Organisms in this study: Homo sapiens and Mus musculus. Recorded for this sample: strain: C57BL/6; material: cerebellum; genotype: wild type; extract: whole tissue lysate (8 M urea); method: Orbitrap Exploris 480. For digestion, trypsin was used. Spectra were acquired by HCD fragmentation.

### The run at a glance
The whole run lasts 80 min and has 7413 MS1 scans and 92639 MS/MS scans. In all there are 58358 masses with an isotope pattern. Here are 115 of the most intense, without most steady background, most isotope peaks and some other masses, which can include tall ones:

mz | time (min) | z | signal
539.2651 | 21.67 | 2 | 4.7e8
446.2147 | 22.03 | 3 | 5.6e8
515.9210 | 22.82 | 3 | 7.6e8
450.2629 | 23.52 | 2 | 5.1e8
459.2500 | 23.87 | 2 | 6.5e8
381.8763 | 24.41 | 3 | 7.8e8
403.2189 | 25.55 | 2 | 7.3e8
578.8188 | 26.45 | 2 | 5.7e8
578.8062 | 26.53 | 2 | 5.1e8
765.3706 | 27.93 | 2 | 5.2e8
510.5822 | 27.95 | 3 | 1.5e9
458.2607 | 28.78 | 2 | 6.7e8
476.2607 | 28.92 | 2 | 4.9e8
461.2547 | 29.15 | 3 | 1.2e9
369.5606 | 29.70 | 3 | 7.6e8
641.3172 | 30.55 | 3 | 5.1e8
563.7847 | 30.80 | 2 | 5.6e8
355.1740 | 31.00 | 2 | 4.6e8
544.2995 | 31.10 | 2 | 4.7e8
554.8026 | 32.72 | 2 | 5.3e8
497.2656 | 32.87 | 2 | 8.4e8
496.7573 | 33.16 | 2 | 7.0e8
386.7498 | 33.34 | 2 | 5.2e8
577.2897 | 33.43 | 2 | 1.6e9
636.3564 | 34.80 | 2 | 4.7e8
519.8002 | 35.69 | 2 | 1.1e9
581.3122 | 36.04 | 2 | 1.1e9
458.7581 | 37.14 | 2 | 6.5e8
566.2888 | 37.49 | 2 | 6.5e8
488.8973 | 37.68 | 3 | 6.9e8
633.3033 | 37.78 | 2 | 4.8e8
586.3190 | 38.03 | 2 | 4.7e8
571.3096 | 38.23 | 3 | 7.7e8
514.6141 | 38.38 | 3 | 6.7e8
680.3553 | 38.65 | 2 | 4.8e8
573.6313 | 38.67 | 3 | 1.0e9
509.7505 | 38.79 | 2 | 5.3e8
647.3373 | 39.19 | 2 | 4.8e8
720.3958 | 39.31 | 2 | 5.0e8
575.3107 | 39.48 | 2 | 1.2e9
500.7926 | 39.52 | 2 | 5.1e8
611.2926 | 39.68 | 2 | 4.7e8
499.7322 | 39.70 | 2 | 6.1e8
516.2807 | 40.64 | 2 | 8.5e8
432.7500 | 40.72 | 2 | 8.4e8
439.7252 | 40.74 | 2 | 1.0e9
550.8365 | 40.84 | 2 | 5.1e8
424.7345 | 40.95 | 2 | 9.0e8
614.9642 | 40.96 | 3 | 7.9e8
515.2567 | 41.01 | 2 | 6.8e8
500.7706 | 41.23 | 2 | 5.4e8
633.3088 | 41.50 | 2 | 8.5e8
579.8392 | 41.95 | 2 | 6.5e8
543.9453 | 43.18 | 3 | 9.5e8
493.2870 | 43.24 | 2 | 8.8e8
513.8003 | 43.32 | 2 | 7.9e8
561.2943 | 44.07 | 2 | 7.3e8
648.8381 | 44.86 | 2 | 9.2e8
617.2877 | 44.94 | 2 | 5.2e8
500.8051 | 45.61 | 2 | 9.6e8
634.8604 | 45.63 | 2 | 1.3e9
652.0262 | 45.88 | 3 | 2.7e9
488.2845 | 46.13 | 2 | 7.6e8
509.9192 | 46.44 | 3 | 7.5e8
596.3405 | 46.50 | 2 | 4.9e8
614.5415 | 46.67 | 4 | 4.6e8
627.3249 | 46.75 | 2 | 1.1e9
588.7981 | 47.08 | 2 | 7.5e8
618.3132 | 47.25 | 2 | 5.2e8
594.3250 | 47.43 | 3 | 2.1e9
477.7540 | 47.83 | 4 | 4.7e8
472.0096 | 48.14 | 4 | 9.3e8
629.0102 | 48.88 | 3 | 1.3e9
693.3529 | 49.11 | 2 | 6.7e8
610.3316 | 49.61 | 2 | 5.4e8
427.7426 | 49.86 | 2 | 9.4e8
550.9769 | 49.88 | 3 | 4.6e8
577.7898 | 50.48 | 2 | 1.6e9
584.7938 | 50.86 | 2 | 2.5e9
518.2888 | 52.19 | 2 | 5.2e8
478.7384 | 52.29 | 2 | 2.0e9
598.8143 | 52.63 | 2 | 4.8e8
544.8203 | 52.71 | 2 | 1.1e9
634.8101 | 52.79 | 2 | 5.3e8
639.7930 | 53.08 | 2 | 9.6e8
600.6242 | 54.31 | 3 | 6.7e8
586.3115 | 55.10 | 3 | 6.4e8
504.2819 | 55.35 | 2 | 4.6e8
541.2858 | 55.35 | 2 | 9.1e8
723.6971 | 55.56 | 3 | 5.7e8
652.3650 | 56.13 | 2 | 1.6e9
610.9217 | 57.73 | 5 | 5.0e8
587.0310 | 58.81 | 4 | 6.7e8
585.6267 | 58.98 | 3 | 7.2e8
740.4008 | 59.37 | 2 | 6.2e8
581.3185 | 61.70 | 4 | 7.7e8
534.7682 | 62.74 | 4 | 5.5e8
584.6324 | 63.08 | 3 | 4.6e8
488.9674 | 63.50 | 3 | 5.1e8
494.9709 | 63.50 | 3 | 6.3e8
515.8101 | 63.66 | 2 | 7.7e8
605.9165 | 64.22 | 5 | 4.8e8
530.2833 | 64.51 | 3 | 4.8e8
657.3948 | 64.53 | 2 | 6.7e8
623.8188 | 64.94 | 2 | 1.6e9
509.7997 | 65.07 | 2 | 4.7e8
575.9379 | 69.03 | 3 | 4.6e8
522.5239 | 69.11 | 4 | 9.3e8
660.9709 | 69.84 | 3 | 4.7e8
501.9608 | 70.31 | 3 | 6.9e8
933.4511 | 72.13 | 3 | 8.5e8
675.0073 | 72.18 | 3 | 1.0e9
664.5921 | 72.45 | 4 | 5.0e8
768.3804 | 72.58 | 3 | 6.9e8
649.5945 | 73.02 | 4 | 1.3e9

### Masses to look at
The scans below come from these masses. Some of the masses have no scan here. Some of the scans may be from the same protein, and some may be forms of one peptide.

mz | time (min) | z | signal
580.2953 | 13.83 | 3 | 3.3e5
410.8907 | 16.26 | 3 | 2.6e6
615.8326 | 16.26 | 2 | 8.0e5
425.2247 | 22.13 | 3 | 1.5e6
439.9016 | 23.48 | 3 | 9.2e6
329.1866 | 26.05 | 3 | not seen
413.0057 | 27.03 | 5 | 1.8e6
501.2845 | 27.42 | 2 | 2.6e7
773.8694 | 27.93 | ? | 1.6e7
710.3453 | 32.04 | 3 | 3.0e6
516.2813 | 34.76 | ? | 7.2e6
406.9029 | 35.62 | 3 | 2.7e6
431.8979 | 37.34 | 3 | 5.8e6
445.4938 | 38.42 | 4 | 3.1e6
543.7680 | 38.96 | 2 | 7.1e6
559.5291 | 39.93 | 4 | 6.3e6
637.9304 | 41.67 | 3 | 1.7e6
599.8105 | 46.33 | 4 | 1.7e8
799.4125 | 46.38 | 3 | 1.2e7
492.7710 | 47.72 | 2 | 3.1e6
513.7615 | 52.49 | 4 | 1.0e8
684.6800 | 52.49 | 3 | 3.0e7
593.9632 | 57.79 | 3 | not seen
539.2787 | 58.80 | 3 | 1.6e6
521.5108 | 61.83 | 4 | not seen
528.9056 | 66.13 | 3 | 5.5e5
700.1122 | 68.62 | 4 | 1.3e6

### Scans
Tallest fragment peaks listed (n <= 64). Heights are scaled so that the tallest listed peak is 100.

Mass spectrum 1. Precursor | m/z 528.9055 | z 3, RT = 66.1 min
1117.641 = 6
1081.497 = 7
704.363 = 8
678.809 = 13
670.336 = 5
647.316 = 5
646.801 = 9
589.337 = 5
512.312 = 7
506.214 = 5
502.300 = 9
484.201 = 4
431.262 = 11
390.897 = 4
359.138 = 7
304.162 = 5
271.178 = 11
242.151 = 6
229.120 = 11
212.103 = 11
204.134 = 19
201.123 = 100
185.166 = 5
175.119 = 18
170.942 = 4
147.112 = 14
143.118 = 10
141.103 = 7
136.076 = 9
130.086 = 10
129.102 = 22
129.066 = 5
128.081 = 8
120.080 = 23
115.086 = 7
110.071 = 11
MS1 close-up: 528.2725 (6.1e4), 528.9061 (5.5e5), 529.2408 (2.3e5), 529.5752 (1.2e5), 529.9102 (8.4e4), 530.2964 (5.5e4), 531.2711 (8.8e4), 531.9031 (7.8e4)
Fragment assignments:
147.112 y(1)
204.134 y(2)
431.262 y(5)
502.300 y(6)
589.337 y(7)
704.363 y(8)
678.809 y(13)++
229.120 b(2)
129.102 y(1)-H2O
130.086 y(1)-NH3
1081.497 y(11)-CH4SO
646.801 y(13)-CH4SO++
201.123 a(2)
129.066 internal AG
212.103 internal PN
359.138 internal PNM[+15.9949]
120.080 imm(F)
Peptide call: DIPNM[+15.9949]FM[+15.9949]DSAGGLGK
Confidence in the match: 0.99

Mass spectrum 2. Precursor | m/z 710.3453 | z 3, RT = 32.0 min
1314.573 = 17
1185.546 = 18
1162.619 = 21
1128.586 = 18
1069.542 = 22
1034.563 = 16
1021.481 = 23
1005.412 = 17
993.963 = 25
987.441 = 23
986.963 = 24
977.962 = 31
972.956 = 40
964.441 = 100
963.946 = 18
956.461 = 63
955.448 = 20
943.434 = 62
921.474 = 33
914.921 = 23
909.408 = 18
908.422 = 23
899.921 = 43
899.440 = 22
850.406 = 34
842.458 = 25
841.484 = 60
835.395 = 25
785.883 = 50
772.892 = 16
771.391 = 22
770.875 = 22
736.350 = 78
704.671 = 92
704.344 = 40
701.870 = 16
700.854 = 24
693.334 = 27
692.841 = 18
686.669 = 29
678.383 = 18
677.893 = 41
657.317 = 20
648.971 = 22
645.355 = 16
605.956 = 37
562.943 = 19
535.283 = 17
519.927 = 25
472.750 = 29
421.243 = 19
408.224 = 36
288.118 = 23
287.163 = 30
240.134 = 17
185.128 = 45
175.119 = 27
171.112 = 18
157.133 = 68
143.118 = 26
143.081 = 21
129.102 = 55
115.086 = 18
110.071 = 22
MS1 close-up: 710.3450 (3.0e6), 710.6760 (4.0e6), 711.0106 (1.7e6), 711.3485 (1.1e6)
Fragment assignments:
175.119 y(1)
287.163 y(4)++
408.224 y(6)++
472.750 y(7)++
908.422 y(14)++
605.956 y(14)+++
972.956 y(15)++
648.971 y(15)+++
686.669 y(16)+++
185.128 b(2)
1185.546 b(10)
1314.573 b(11)
977.962 b(16)++
770.875 y(12)-NH3++
835.395 y(13)-NH3++
899.440 y(14)-H2O++
899.921 y(14)-NH3++
963.946 y(15)-H2O++
964.441 y(15)-NH3++
157.133 a(2)
704.344 precursor-H2O+++
704.671 precursor-NH3+++
Peptide call: ALEEEQEAREELERQNR
Confidence in the match: 0.90

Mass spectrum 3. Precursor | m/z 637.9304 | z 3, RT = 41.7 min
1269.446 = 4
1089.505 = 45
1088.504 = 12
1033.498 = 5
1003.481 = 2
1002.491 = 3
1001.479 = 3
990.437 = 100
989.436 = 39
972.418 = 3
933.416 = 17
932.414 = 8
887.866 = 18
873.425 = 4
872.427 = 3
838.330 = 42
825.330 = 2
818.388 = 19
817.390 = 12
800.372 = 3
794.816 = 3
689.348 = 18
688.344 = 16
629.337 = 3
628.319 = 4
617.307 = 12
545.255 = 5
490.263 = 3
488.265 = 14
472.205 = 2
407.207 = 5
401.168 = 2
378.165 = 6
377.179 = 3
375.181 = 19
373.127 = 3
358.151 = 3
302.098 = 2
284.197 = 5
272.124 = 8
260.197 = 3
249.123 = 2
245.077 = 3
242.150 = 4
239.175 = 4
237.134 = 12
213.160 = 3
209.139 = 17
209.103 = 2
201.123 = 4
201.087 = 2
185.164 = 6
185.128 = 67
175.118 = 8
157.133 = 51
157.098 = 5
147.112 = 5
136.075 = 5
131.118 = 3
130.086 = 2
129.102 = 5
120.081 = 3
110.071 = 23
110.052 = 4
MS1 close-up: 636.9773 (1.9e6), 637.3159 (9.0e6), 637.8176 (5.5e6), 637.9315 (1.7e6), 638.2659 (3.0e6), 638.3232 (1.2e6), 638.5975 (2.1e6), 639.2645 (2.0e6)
Fragment assignments:
175.118 y(1)
407.207 y(3)
825.330 y(7)
794.816 y(13)++
838.330 y(14)++
887.866 y(15)++
237.134 b(2)
209.139 a(2)
110.071 imm(H)
Peptide call: HVSSEEMMRECADMTR
Confidence in the match: 0.80

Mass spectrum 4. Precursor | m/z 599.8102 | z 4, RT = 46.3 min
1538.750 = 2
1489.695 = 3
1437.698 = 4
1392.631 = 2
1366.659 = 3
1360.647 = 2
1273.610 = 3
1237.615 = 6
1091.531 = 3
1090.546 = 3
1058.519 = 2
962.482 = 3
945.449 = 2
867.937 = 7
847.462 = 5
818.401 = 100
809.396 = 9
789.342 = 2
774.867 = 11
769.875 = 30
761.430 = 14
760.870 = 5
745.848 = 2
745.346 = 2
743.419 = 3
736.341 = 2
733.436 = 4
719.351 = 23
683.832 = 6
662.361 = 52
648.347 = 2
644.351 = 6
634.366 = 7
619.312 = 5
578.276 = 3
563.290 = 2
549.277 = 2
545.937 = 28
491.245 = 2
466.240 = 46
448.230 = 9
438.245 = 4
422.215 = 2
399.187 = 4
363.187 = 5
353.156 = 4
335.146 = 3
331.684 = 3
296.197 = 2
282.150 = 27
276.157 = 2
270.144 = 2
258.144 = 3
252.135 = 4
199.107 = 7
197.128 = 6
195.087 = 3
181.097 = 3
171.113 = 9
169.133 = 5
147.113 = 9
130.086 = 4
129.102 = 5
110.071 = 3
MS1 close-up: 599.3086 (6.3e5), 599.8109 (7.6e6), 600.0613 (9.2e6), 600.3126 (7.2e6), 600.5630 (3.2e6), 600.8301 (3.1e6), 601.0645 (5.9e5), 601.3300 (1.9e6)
Fragment assignments:
147.113 y(1)
276.157 y(2)
363.187 y(3)
491.245 y(5)
578.276 y(6)
847.462 y(8)
962.482 y(9)
1090.546 y(10)
1237.615 y(11)
619.312 y(11)++
1366.659 y(12)
683.832 y(12)++
1437.698 y(13)
719.351 y(13)++
1538.750 y(14)
769.875 y(14)++
818.401 y(15)++
545.937 y(15)+++
867.937 y(16)++
195.087 b(2)
353.156 b(4)
466.240 b(5)
563.290 b(6)
282.150 b(6)++
662.361 b(7)
331.684 b(7)++
761.430 b(8)
129.102 y(1)-H2O
130.086 y(1)-NH3
258.144 y(2)-H2O
760.870 y(14)-H2O++
809.396 y(15)-H2O++
335.146 b(4)-H2O
448.230 b(5)-H2O
644.351 b(7)-H2O
743.419 b(8)-H2O
438.245 a(5)
634.366 a(7)
733.436 a(8)
169.133 internal PV-CO
171.113 internal PT-CO
181.097 internal PT-H2O
197.128 internal PV
199.107 internal PT
252.135 internal PTA-H2O
270.144 internal PTA
296.197 internal PVV
399.187 internal PTAE
110.071 imm(H)
Peptide call: HGGTIPVVPTAEFQDRISGASEK
Confidence in the match: 0.99

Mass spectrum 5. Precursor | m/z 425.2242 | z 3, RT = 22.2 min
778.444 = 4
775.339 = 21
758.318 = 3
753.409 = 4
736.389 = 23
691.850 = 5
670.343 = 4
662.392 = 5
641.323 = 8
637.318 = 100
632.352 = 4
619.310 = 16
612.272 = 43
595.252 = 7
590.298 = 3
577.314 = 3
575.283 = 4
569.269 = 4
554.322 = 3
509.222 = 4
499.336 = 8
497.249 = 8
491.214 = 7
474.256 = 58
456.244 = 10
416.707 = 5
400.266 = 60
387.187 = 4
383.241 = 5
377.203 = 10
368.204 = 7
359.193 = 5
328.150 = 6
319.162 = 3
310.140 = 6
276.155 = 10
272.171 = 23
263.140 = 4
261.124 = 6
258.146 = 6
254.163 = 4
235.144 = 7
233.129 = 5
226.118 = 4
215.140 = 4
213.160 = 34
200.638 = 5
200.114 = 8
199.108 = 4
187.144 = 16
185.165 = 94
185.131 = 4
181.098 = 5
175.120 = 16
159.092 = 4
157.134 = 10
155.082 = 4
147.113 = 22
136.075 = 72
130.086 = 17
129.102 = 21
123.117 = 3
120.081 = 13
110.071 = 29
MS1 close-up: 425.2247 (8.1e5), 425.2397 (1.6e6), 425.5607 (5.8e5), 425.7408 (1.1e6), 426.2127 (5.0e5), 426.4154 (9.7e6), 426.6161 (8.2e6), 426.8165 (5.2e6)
Fragment assignments:
147.113 y(1)
400.266 y(3)
200.638 y(3)++
499.336 y(4)
662.392 y(5)
200.114 b(1)
368.204 b(3)
497.249 b(4)
612.272 b(5)
775.339 b(6)
129.102 y(1)-H2O
130.086 y(1)-NH3
383.241 y(3)-NH3
595.252 b(5)-NH3
758.318 b(6)-NH3
136.075 imm(Y)
Peptide call: [+43.0058]-RPAEDYVPRK
Confidence in the match: 0.75

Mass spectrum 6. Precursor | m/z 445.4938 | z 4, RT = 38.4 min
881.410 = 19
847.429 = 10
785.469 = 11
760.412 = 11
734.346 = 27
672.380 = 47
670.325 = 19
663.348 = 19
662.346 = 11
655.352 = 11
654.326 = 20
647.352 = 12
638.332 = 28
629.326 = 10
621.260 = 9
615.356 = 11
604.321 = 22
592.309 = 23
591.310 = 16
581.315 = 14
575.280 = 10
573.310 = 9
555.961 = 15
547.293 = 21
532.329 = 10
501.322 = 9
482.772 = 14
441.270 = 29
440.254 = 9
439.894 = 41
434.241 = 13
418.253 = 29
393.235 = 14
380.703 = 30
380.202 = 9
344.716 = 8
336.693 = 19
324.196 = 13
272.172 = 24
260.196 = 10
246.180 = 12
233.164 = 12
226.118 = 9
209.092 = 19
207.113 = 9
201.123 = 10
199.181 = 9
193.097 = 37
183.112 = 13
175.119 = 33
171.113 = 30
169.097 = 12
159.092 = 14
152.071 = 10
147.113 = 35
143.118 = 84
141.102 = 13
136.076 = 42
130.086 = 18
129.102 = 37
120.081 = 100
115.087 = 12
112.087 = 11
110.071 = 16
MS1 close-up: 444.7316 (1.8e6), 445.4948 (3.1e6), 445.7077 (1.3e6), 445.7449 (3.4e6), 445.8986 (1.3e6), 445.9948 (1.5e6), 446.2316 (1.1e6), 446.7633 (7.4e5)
Fragment assignments:
175.119 y(1)
272.172 y(2)
615.356 y(5)
672.380 y(6)
336.693 y(6)++
785.469 y(7)
393.235 y(7)++
555.961 y(14)+++
847.429 b(7)
655.352 y(6)-NH3
199.181 a(2)
112.087 imm(R-NH3)
120.081 imm(F)
136.076 imm(Y)
Peptide call: ILREYGDFLGNTKPR
Confidence in the match: 0.99

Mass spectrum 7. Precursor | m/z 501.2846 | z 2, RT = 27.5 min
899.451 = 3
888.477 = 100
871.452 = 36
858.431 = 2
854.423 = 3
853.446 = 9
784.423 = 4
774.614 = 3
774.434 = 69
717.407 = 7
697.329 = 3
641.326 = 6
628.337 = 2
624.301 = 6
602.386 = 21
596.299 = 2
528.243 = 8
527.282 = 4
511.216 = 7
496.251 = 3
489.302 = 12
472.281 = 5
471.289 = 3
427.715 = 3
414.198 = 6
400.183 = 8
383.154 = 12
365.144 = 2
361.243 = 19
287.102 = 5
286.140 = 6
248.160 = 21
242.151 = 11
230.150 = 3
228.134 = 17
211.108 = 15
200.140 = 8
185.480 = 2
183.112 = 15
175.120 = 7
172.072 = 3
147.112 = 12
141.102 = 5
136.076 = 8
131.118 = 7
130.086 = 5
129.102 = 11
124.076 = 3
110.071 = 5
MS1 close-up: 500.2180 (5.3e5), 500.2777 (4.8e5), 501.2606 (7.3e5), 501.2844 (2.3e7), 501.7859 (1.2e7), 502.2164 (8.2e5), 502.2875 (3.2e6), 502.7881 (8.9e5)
Fragment assignments:
147.112 y(1)
248.160 y(2)
361.243 y(3)
489.302 y(4)
602.386 y(5)
717.407 y(6)
774.434 y(7)
888.477 y(8)
228.134 b(2)
400.183 b(4)
641.326 b(6)
129.102 y(1)-H2O
130.086 y(1)-NH3
230.150 y(2)-H2O
471.289 y(4)-H2O
472.281 y(4)-NH3
871.452 y(8)-NH3
211.108 b(2)-NH3
383.154 b(4)-NH3
624.301 b(6)-NH3
200.140 a(2)
172.072 internal NG
242.151 internal LQ
286.140 internal GDL
414.198 internal GDLQ
Peptide call: INGDLQITK
Confidence in the match: 0.99

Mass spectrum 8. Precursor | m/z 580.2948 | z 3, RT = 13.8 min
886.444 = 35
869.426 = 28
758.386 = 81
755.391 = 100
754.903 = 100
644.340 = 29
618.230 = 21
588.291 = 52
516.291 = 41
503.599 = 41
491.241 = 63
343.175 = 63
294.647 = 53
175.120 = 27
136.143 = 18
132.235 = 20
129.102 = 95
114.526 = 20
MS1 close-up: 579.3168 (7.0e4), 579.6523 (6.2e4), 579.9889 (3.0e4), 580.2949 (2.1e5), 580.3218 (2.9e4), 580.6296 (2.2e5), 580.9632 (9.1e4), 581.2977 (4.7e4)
Fragment assignments:
175.120 y(1)
516.291 y(4)
644.340 y(5)
758.386 y(6)
886.444 y(7)
491.241 b(4)
588.291 b(5)
294.647 b(5)++
343.175 b(6)++
869.426 y(7)-NH3
Peptide call: QHPQPPPAQNQNQVR
Confidence in the match: 0.99

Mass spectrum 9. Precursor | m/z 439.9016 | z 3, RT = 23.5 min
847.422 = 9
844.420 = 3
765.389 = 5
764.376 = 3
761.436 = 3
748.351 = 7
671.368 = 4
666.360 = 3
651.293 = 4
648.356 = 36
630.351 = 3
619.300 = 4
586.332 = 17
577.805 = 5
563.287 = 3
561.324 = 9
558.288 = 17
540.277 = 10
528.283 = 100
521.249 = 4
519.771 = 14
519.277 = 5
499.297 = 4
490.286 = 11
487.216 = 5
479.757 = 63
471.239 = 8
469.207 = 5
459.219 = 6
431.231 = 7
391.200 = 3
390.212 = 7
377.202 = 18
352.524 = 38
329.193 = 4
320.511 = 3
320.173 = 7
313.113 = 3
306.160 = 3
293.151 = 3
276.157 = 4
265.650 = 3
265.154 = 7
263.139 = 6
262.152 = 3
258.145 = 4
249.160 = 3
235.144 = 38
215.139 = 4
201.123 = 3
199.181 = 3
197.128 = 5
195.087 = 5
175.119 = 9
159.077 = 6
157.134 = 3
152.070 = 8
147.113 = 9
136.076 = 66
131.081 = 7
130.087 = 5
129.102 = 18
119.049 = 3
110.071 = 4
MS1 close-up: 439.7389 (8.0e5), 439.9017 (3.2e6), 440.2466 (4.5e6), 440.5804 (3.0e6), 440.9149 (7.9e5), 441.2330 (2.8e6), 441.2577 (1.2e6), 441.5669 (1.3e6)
Fragment assignments:
175.119 y(1)
262.152 y(2)
390.212 y(4)
431.231 y(8)++
479.757 y(9)++
320.173 y(9)+++
528.283 y(10)++
352.524 y(10)+++
263.139 b(2)
844.420 y(8)-NH3
471.239 y(9)-NH3++
519.277 y(10)-H2O++
519.771 b(10)-H2O++
563.287 b(11)-H2O++
235.144 a(2)
131.081 internal AS-CO
159.077 internal AS
197.128 internal VP
201.123 internal SL
666.360 internal PPSLRD
136.076 imm(Y)
Peptide call: YVPPSLRDGASR
Confidence in the match: 0.99

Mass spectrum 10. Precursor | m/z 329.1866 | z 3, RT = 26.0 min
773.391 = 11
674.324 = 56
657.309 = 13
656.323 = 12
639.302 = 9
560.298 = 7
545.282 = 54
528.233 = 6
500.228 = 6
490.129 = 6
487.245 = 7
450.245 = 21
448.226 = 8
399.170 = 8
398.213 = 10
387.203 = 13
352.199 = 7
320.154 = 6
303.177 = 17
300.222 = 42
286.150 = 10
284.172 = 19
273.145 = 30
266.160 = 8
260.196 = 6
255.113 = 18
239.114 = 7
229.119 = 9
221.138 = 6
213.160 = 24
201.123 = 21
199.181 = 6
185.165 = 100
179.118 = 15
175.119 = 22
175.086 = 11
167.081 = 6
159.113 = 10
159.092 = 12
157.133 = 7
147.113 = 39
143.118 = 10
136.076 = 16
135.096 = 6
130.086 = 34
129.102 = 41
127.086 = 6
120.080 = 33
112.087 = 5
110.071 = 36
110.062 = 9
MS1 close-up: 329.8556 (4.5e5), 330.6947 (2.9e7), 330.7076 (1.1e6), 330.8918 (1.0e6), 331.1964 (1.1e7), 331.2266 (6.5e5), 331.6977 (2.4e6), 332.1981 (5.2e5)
Fragment assignments:
147.113 y(1)
284.172 y(2)
398.213 y(3)
545.282 y(4)
273.145 y(4)++
674.324 y(5)
773.391 y(6)
387.203 y(6)++
213.160 b(2)
129.102 y(1)-H2O
130.086 y(1)-NH3
266.160 y(2)-H2O
185.165 a(2)
201.123 internal VE-CO
229.119 internal VE
110.071 imm(H)
120.080 imm(F)
Peptide call: VLVEFNHK
Confidence in the match: 0.99

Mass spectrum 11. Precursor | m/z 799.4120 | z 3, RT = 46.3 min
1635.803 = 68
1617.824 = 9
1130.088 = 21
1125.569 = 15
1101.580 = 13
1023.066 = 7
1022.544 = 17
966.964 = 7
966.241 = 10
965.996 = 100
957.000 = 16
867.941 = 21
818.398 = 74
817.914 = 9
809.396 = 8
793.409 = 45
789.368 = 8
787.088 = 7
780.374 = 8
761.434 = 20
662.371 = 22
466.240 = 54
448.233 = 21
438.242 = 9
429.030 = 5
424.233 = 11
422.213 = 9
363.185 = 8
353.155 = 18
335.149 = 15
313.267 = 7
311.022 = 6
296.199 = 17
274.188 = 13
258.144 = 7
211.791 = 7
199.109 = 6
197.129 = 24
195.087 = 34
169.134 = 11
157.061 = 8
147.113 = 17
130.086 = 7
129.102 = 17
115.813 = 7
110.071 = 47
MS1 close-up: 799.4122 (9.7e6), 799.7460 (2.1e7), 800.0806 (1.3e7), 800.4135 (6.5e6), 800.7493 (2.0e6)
The same neutral mass as scan 4, at another charge and at about the same time. The peaks in common include scan 4's b(4), b(5), b(7), b(8), y(1), y(3), y(15)++ and y(16)++.
Fragment assignments:
147.113 y(1)
363.185 y(3)
424.233 y(8)++
1635.803 y(15)
818.398 y(15)++
867.941 y(16)++
965.996 y(18)++
1022.544 y(19)++
1101.580 y(21)++
1130.088 y(22)++
195.087 b(2)
353.155 b(4)
466.240 b(5)
662.371 b(7)
761.434 b(8)
1125.569 b(22)++
129.102 y(1)-H2O
130.086 y(1)-NH3
258.144 y(2)-H2O
809.396 y(15)-H2O++
957.000 y(18)-H2O++
335.149 b(4)-H2O
448.233 b(5)-H2O
793.409 precursor-H2O+++
169.134 internal PV-CO
197.129 internal PV
199.109 internal PT
296.199 internal PVV
110.071 imm(H)
Peptide call: HGGTIPVVPTAEFQDRISGASEK
Confidence in the match: 0.90

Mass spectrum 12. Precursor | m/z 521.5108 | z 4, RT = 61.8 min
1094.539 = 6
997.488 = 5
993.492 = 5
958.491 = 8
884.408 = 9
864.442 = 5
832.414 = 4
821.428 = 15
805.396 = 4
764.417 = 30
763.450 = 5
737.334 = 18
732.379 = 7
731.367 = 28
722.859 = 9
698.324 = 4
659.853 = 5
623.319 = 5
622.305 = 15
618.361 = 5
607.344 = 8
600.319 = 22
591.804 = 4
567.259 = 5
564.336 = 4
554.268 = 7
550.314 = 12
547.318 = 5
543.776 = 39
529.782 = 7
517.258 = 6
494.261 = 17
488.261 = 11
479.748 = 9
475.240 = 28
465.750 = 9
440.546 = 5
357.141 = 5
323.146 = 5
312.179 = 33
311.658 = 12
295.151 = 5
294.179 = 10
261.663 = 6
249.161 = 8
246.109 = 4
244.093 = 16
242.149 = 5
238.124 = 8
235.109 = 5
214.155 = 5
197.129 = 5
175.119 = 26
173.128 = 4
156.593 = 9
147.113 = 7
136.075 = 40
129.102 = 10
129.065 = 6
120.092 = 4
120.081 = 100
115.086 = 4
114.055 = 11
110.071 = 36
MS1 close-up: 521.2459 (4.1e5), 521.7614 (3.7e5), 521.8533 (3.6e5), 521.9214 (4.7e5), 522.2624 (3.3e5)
Fragment assignments:
175.119 y(1)
312.179 y(2)
156.593 y(2)++
475.240 y(3)
238.124 y(3)++
622.305 y(4)
311.658 y(4)++
737.334 y(5)
884.408 y(6)
997.488 y(7)
440.546 y(10)+++
550.314 b(4)
764.417 b(6)
821.428 b(7)
958.491 b(8)
479.748 b(8)++
543.776 b(9)++
600.319 b(10)++
731.367 b(12)++
295.151 y(2)-NH3
554.268 y(8)-H2O++
591.804 b(10)-NH3++
722.859 b(12)-NH3++
517.258 precursor-NH3++++
214.155 internal QL-CO
242.149 internal QL
323.146 internal GHQ
110.071 imm(H)
120.081 imm(F)
136.075 imm(Y)
Peptide call: FRVFVDGHQLFDFYHR
Confidence in the match: 0.99

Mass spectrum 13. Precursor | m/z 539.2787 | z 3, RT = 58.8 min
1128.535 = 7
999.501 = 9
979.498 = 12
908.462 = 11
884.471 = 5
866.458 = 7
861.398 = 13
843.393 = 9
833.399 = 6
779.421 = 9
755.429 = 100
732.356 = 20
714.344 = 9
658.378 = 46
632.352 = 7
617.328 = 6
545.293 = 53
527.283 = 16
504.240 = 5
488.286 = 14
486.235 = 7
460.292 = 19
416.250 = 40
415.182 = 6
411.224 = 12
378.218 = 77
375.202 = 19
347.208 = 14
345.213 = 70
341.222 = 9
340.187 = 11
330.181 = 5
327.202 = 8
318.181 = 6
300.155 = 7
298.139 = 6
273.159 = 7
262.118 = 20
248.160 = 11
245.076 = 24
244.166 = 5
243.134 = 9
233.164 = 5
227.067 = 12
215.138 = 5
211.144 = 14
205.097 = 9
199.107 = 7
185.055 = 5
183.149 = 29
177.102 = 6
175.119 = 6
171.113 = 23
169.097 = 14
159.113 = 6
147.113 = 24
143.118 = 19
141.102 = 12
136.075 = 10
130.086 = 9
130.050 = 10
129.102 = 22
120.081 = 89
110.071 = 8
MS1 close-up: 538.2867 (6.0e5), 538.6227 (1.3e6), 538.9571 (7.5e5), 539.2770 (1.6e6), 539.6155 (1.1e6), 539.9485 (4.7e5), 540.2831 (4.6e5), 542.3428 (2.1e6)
Fragment assignments:
147.113 y(1)
248.160 y(2)
345.213 y(3)
416.250 y(4)
545.293 y(5)
658.378 y(6)
755.429 y(7)
378.218 y(7)++
884.471 y(8)
999.501 y(9)
1128.535 y(10)
171.113 b(2)
318.181 b(3)
375.202 b(4)
488.286 b(5)
617.328 b(6)
732.356 b(7)
861.398 b(8)
129.102 y(1)-H2O
130.086 y(1)-NH3
327.202 y(3)-H2O
527.283 y(5)-H2O
866.458 y(8)-H2O
714.344 b(7)-H2O
843.393 b(8)-H2O
143.118 a(2)
347.208 a(4)
460.292 a(5)
833.399 a(8)
141.102 internal AP-CO
169.097 internal AP
177.102 internal GF-CO
183.149 internal PL-CO
199.107 internal PT
205.097 internal GF
211.144 internal PL
215.138 internal LE-CO
227.067 internal ED-H2O
243.134 internal LE
245.076 internal ED
262.118 internal GFG
298.139 internal EAP
300.155 internal GLE
340.187 internal EPL
411.224 internal PLEA
415.182 internal GLED
120.081 imm(F)
Peptide call: LGFGLEDEPLEAPTK
Confidence in the match: 0.99

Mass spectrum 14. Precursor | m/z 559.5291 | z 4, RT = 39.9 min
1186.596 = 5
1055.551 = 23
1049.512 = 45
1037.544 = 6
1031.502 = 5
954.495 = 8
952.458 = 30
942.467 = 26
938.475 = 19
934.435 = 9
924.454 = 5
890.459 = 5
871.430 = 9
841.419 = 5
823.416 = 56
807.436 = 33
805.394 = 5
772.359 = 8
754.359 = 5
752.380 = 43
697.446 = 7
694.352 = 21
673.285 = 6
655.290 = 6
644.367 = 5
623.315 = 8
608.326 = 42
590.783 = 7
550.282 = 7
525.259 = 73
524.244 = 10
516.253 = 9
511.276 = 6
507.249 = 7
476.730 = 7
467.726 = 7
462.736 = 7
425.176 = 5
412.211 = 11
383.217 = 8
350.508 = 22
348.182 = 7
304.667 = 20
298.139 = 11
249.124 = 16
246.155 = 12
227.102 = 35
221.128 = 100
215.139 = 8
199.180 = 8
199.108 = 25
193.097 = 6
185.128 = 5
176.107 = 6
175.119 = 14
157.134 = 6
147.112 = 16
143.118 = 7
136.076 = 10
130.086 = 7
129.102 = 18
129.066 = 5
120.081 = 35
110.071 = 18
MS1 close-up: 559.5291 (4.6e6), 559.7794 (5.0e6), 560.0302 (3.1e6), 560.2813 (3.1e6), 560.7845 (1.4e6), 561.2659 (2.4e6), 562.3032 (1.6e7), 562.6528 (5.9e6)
Fragment assignments:
175.119 y(1)
246.155 y(2)
383.217 y(3)
511.276 y(4)
608.326 y(5)
304.667 y(5)++
348.182 y(6)++
752.380 y(7)
823.416 y(8)
412.211 y(8)++
952.458 y(9)
476.730 y(9)++
1049.512 y(10)
525.259 y(10)++
350.508 y(10)+++
590.783 y(11)++
249.124 b(2)
673.285 b(6)
772.359 b(7)
871.430 b(8)
942.467 b(9)
1055.551 b(10)
1186.596 b(11)
467.726 y(9)-H2O++
1031.502 y(10)-H2O
516.253 y(10)-H2O++
655.290 b(6)-H2O
754.359 b(7)-H2O
924.454 b(9)-H2O
462.736 b(9)-H2O++
1037.544 b(10)-H2O
221.128 a(2)
129.066 internal AG
157.134 internal AL-CO
185.128 internal AL
199.108 internal PE-CO
227.102 internal PE
298.139 internal PEA
425.176 internal TGEH
110.071 imm(H)
120.081 imm(F)
Peptide call: TFTGEHVVALMPEAGSPQHAR
Confidence in the match: 0.99

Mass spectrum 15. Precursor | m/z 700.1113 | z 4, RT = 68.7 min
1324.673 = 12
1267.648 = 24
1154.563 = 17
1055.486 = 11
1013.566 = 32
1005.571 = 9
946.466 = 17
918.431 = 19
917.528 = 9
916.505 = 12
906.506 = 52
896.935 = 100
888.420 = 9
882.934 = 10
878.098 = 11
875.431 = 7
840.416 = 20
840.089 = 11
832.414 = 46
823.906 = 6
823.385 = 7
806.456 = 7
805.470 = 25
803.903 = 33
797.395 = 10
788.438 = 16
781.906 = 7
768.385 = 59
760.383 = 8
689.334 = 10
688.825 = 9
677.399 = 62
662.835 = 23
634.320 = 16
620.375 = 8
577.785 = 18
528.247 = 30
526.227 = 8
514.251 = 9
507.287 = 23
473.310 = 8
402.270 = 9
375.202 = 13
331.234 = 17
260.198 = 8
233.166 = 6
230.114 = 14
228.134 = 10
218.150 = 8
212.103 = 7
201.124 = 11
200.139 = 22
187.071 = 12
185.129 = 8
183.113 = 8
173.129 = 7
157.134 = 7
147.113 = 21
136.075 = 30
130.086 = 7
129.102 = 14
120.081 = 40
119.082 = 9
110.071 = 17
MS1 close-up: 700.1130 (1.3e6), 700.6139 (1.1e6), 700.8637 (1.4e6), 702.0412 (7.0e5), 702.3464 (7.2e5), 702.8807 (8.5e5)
Fragment assignments:
147.113 y(1)
260.198 y(2)
331.234 y(3)
402.270 y(4)
473.310 y(5)
620.375 y(6)
677.399 y(7)
805.470 y(8)
906.506 y(9)
1005.571 y(10)
918.431 b(8)
1055.486 b(9)
528.247 b(9)++
1154.563 b(10)
577.785 b(10)++
1267.648 b(11)
634.320 b(11)++
1324.673 b(12)
662.835 b(12)++
768.385 b(14)++
803.903 b(15)++
832.414 b(16)++
896.935 b(17)++
946.466 b(18)++
129.102 y(1)-H2O
130.086 y(1)-NH3
788.438 y(8)-NH3
823.906 b(16)-NH3++
888.420 b(17)-NH3++
157.134 internal AL-CO
173.129 internal VT-CO
183.113 internal VT-H2O
185.129 internal AL
187.071 internal GE
201.124 internal VT
212.103 internal PN
230.114 internal TQ
110.071 imm(H)
120.081 imm(F)
Peptide call: DDERVVGFHVLGPNAGEVTQGFAAALK
Confidence in the match: 0.99

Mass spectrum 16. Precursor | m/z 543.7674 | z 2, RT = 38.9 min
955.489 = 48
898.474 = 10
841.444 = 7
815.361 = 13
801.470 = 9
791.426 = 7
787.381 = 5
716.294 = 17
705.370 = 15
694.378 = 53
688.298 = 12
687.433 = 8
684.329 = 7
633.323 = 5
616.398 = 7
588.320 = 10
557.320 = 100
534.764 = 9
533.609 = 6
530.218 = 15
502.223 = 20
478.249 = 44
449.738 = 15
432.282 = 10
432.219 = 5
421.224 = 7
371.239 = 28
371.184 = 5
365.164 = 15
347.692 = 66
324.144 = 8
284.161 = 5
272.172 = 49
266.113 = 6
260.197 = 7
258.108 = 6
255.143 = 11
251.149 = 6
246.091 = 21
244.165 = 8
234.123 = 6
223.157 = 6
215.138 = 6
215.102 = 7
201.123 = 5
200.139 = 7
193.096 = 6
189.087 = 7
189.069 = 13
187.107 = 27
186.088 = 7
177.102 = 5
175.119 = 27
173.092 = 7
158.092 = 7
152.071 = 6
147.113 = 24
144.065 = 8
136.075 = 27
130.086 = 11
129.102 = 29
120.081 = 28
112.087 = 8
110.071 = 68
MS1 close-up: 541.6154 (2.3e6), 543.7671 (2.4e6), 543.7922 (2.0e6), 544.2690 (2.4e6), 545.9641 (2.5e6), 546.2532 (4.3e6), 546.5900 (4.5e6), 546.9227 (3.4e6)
Fragment assignments:
175.119 y(1)
272.172 y(2)
371.239 y(3)
557.320 y(4)
694.378 y(5)
347.692 y(5)++
841.444 y(6)
421.224 y(6)++
898.474 y(7)
449.738 y(7)++
955.489 y(8)
478.249 y(8)++
189.069 b(2)
246.091 b(3)
530.218 b(5)
716.294 b(6)
815.361 b(7)
158.092 y(1)-NH3
255.143 y(2)-NH3
502.223 a(5)
688.298 a(6)
534.764 precursor-H2O++
324.144 internal HW
110.071 imm(H)
112.087 imm(R-NH3)
120.081 imm(F)
Peptide call: MGGFHWVPR
Confidence in the match: 0.99

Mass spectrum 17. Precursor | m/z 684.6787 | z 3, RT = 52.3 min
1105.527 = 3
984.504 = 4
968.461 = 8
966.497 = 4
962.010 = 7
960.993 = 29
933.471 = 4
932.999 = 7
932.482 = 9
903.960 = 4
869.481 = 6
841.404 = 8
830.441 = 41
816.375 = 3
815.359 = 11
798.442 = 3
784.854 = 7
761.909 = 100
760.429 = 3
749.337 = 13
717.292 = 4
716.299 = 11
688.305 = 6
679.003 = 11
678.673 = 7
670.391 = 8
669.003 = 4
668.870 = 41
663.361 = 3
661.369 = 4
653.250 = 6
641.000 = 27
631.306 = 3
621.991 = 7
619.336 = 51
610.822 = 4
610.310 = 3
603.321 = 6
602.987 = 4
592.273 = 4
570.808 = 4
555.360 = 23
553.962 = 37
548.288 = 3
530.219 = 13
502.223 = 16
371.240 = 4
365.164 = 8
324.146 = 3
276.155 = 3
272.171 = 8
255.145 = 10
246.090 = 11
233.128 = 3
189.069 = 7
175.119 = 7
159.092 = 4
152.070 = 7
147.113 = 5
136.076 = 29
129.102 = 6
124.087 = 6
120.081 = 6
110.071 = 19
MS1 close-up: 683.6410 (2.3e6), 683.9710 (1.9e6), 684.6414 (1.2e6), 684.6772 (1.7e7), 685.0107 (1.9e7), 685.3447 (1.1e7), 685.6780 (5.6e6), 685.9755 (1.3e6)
Against scan 16, this peptide measures about 965.49 Da heavier. Recurring here: scan 16's b(2), b(3), b(5), b(6), b(7), y(1), y(2) and y(3). Shifted by that mass, divided by the ion's charge: scan 16's y(5)++ to 830.441 (y(14)++ here), y(6)++ to 903.960 (y(15)++ here), y(7)++ to 932.482 (y(16)++ here), y(8)++ to 960.993 (y(17)++ here).
Fragment assignments:
175.119 y(1)
272.171 y(2)
371.240 y(3)
555.360 y(5)
670.391 y(6)
798.442 y(7)
869.481 y(8)
984.504 y(9)
570.808 y(10)++
619.336 y(11)++
668.870 y(12)++
761.909 y(13)++
830.441 y(14)++
903.960 y(15)++
602.987 y(15)+++
932.482 y(16)++
621.991 y(16)+++
960.993 y(17)++
641.000 y(17)+++
189.069 b(2)
246.090 b(3)
530.219 b(5)
716.299 b(6)
815.359 b(7)
592.273 b(10)++
749.337 b(13)++
784.854 b(14)++
841.404 b(15)++
255.145 y(2)-NH3
966.497 y(9)-H2O
610.822 y(11)-NH3++
502.223 a(5)
688.305 a(6)
678.673 precursor-H2O+++
679.003 precursor-NH3+++
324.146 internal HW
110.071 imm(H)
120.081 imm(F)
159.092 imm(W)
603.321 y(15)+++ iso1
Peptide call: MGGFHWVPRDAQDALVPR
Confidence in the match: 0.99

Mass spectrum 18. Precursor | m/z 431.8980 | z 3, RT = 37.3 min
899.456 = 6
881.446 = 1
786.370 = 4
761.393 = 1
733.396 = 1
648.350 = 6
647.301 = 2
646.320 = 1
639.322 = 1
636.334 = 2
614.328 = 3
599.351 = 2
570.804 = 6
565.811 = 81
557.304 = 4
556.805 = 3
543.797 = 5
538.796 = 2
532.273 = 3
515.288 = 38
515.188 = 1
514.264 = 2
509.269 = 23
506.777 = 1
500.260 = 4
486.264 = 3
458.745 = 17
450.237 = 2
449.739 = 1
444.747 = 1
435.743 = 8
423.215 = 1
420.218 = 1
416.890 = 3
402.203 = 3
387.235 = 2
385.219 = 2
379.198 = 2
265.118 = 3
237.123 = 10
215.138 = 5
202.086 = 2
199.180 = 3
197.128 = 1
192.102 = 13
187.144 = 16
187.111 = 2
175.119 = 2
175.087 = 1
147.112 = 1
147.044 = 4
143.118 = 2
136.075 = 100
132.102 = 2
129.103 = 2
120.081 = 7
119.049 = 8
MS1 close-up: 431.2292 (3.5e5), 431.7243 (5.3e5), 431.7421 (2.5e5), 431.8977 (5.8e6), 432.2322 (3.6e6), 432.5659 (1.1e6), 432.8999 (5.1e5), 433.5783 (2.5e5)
Fragment assignments:
132.102 y(1)
532.273 y(4)
647.301 y(5)
402.203 y(6)++
458.745 y(7)++
515.288 y(8)++
565.811 y(9)++
265.118 b(2)
514.264 y(4)-H2O
786.370 y(6)-NH3
899.456 y(7)-NH3
449.739 y(7)-H2O++
450.237 y(7)-NH3++
506.777 y(8)-NH3++
556.805 y(9)-H2O++
237.123 a(2)
187.144 internal TL-CO
197.128 internal TL-H2O
215.138 internal TL
385.219 internal LRD
136.075 imm(Y)
557.304 y(9)-H2O++ iso1
Peptide call: YTLLRDRDEL
Confidence in the match: 0.99

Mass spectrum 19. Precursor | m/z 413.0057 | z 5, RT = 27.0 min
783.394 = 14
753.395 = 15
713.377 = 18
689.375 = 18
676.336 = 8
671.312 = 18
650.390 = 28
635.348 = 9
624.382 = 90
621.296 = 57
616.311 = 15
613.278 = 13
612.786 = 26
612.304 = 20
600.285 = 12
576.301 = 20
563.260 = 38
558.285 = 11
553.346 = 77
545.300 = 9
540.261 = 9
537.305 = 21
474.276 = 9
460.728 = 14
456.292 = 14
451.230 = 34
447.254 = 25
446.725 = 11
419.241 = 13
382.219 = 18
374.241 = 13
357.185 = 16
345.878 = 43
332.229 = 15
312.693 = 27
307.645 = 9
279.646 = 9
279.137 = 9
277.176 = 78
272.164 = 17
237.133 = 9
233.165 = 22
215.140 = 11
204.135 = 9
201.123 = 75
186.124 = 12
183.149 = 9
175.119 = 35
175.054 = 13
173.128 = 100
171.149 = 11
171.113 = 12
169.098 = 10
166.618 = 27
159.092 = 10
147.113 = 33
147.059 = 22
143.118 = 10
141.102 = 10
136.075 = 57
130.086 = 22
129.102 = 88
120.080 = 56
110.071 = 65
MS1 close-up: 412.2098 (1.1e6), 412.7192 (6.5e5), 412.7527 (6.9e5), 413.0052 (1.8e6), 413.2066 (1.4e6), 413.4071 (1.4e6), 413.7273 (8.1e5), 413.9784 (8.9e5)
Fragment assignments:
147.113 y(1)
332.229 y(3)
166.618 y(3)++
447.254 y(4)
576.301 y(5)
689.375 y(6)
783.394 b(7)
460.728 b(8)++
621.296 b(11)++
129.102 y(1)-H2O
130.086 y(1)-NH3
558.285 y(5)-H2O
279.646 y(5)-H2O++
612.786 b(11)-NH3++
110.071 imm(H)
136.075 imm(Y)
Peptide call: RGQT[-18.0106]C[+57.0215]VVHYTGMLEDGKK
Confidence in the match: 0.35

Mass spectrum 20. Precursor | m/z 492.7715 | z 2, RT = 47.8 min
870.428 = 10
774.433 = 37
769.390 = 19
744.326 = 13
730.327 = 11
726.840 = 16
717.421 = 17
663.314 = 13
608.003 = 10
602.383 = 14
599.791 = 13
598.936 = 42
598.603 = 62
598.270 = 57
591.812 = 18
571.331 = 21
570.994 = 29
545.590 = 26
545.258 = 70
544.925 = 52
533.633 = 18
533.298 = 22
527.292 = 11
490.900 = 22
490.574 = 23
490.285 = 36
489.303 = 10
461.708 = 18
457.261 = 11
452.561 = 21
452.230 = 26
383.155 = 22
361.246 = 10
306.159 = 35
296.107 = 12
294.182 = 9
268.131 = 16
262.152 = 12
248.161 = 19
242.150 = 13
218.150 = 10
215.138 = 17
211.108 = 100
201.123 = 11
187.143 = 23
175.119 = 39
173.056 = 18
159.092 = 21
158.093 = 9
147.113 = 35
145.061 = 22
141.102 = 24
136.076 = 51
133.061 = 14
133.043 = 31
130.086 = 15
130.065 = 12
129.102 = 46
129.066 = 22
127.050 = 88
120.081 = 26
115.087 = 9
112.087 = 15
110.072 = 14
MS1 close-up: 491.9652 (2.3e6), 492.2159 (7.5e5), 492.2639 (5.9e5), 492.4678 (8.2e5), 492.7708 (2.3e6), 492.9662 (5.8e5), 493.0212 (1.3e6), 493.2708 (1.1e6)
Relative to scan 7, the neutral mass is about 17.03 Da lighter. The peaks in common include that scan's y(1), y(2), y(3), y(4), y(5), y(6) and y(7). Moved by the same mass: that scan's b(2) to 211.108, b(4) to 383.155.
Fragment assignments:
147.113 y(1)
248.161 y(2)
361.246 y(3)
489.303 y(4)
602.383 y(5)
717.421 y(6)
774.433 y(7)
211.108 b(2)
268.131 b(3)
383.155 b(4)
129.102 y(1)-H2O
130.086 y(1)-NH3
Peptide call: IN[-17.0265]GDLQITK
Confidence in the match: 0.75

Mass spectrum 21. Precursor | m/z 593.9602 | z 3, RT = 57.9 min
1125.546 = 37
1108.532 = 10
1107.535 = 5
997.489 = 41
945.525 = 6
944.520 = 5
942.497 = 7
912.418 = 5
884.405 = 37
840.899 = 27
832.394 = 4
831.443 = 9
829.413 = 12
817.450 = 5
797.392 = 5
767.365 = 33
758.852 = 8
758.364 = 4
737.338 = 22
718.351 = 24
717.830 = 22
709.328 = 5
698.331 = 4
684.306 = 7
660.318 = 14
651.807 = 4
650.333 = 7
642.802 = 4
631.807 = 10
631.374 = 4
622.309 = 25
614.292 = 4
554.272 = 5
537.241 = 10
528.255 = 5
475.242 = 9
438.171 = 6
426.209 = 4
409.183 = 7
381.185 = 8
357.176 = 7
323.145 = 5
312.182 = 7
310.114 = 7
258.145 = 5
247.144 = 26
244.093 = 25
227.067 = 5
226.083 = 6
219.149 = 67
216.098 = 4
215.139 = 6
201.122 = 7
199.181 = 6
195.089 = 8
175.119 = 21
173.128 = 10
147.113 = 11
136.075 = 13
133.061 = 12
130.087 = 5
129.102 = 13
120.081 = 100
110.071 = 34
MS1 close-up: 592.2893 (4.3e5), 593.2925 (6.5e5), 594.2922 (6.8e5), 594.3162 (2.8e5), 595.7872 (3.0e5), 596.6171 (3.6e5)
Compared with scan 12, this peptide measures about 303.16 Da lighter. The peaks in common include that scan's y(1), y(3), y(4), y(5), y(6) and y(7).
Fragment assignments:
175.119 y(1)
475.242 y(3)
622.309 y(4)
737.338 y(5)
884.405 y(6)
997.489 y(7)
1125.546 y(8)
631.807 y(9)++
660.318 y(10)++
717.830 y(11)++
767.365 y(12)++
840.899 y(13)++
247.144 b(2)
1107.535 y(8)-H2O
554.272 y(8)-H2O++
651.807 y(10)-NH3++
758.364 y(12)-H2O++
758.852 y(12)-NH3++
832.394 y(13)-NH3++
219.149 a(2)
195.089 internal GH
310.114 internal DGH
323.145 internal GHQ
409.183 internal VDGH
438.171 internal DGHQ
110.071 imm(H)
120.081 imm(F)
136.075 imm(Y)
Peptide call: VFVDGHQLFDFYHR
Confidence in the match: 0.99

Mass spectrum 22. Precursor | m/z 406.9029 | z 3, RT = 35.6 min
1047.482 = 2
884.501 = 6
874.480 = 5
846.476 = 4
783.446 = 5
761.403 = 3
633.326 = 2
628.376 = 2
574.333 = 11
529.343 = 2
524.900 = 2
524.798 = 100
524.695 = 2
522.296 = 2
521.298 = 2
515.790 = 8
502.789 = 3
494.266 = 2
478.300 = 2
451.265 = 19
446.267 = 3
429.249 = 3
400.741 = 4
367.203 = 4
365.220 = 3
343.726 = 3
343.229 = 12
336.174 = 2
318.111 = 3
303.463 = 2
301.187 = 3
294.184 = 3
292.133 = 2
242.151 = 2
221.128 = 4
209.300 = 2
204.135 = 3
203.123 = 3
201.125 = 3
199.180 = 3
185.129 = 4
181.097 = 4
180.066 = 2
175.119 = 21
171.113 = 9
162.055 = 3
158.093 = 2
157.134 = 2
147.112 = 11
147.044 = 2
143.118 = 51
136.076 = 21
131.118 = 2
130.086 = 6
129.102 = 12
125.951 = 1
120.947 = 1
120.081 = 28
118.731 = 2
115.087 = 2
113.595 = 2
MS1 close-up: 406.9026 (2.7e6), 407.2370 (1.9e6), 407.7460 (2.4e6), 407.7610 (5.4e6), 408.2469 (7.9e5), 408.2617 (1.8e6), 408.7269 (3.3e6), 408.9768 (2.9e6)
Fragment assignments:
175.119 y(1)
529.343 y(4)
343.229 y(5)++
400.741 y(6)++
451.265 y(7)++
524.798 y(8)++
574.333 y(9)++
171.113 b(2)
158.093 y(1)-NH3
783.446 y(6)-NH3
884.501 y(7)-NH3
515.790 y(8)-H2O++
143.118 a(2)
242.151 internal QL
120.081 imm(F)
Peptide call: AVFTDRQLLR
Confidence in the match: 0.99

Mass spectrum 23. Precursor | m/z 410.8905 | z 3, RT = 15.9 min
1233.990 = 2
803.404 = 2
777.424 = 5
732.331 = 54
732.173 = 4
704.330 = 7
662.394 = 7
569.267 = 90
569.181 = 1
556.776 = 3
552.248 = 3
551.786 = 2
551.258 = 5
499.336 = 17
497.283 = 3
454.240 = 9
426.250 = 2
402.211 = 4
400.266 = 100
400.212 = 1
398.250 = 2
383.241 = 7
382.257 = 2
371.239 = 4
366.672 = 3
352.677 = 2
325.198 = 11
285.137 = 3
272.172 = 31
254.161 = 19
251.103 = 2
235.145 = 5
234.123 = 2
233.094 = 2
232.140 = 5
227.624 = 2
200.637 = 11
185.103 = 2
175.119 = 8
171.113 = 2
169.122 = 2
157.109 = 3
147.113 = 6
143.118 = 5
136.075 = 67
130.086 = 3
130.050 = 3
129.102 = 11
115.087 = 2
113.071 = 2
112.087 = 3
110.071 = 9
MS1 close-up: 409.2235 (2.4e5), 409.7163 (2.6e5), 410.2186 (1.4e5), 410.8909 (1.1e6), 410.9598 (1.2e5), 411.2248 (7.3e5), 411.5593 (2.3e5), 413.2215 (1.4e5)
Fragment assignments:
147.113 y(1)
400.266 y(3)
200.637 y(3)++
499.336 y(4)
662.394 y(5)
777.424 y(6)
254.161 b(2)
325.198 b(3)
454.240 b(4)
227.624 b(4)++
569.267 b(5)
285.137 b(5)++
732.331 b(6)
366.672 b(6)++
129.102 y(1)-H2O
130.086 y(1)-NH3
382.257 y(3)-H2O
383.241 y(3)-NH3
551.258 b(5)-H2O
112.087 imm(R-NH3)
136.075 imm(Y)
Peptide call: RPAEDYVPRK
Confidence in the match: 0.99

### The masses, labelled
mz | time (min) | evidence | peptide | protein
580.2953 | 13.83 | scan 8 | QHPQPPPAQNQNQVR | Zyx
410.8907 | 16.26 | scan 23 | RPAEDYVPRK | Tceal3 (or a close relative)
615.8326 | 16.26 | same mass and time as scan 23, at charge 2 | RPAEDYVPRK | Tceal3 (or a close relative)
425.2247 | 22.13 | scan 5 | [+43.0058]-RPAEDYVPRK (uncertain) | Tceal3 (or a close relative), if the peptide is right
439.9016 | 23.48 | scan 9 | YVPPSLRDGASR | Eif3g
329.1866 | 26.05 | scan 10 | VLVEFNHK | Commd10
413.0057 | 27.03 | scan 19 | RGQT[-18.0106]C[+57.0215]VVHYTGMLEDGKK (only a guess) | Fkbp1a, if the peptide is right
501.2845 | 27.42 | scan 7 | INGDLQITK | Lgalsl
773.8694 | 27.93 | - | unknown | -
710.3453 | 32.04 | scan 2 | ALEEEQEAREELERQNR | Myh14
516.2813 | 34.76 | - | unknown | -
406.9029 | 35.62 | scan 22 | AVFTDRQLLR | Lgalsl
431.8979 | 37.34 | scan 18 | YTLLRDRDEL | Erp44
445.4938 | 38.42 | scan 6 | ILREYGDFLGNTKPR | Slc30a9
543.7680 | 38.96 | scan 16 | MGGFHWVPR | Tceal3 (or a close relative)
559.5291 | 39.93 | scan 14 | TFTGEHVVALMPEAGSPQHAR | Gdap1l1
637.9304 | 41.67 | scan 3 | HVSSEEMMRECADMTR (uncertain) | Tceal3 (or a close relative), if the peptide is right
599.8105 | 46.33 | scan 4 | HGGTIPVVPTAEFQDRISGASEK | Glud1
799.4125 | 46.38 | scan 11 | HGGTIPVVPTAEFQDRISGASEK | Glud1
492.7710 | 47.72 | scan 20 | IN[-17.0265]GDLQITK (uncertain) | Lgalsl, if the peptide is right
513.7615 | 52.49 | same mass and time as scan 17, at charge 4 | MGGFHWVPRDAQDALVPR | Tceal3 (or a close relative)
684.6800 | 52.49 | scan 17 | MGGFHWVPRDAQDALVPR | Tceal3 (or a close relative)
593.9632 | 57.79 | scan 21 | VFVDGHQLFDFYHR | Lgalsl
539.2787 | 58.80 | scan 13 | LGFGLEDEPLEAPTK | Erlin2
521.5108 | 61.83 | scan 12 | FRVFVDGHQLFDFYHR | Lgalsl
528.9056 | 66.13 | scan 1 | DIPNM[+15.9949]FM[+15.9949]DSAGGLGK | Erlin2
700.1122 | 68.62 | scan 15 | DDERVVGFHVLGPNAGEVTQGFAAALK | Txnrd1

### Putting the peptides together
- Scans 1 and 13: 2 peptides of Erlin-2 (Erlin2, Q8BFZ9). These scans cover residues 300-314 and 324-338 of its 340 residues.
- Scans 7, 12, 21 and 22: 4 peptides of Galectin-related protein (Lgalsl, Q8VED9). These scans cover residues 89-98, 135-150 and 162-170 of its 172 residues. Scan 20 may belong here too.
- Scans 16, 17 and 23: 3 peptides of Transcription elongation factor A protein-like 3 (Tceal3, Q8R0A5). These scans cover residues 99-108 and 158-175 of its 200 residues. Each could also come from a close relative. Scans 3 and 5 may belong here too.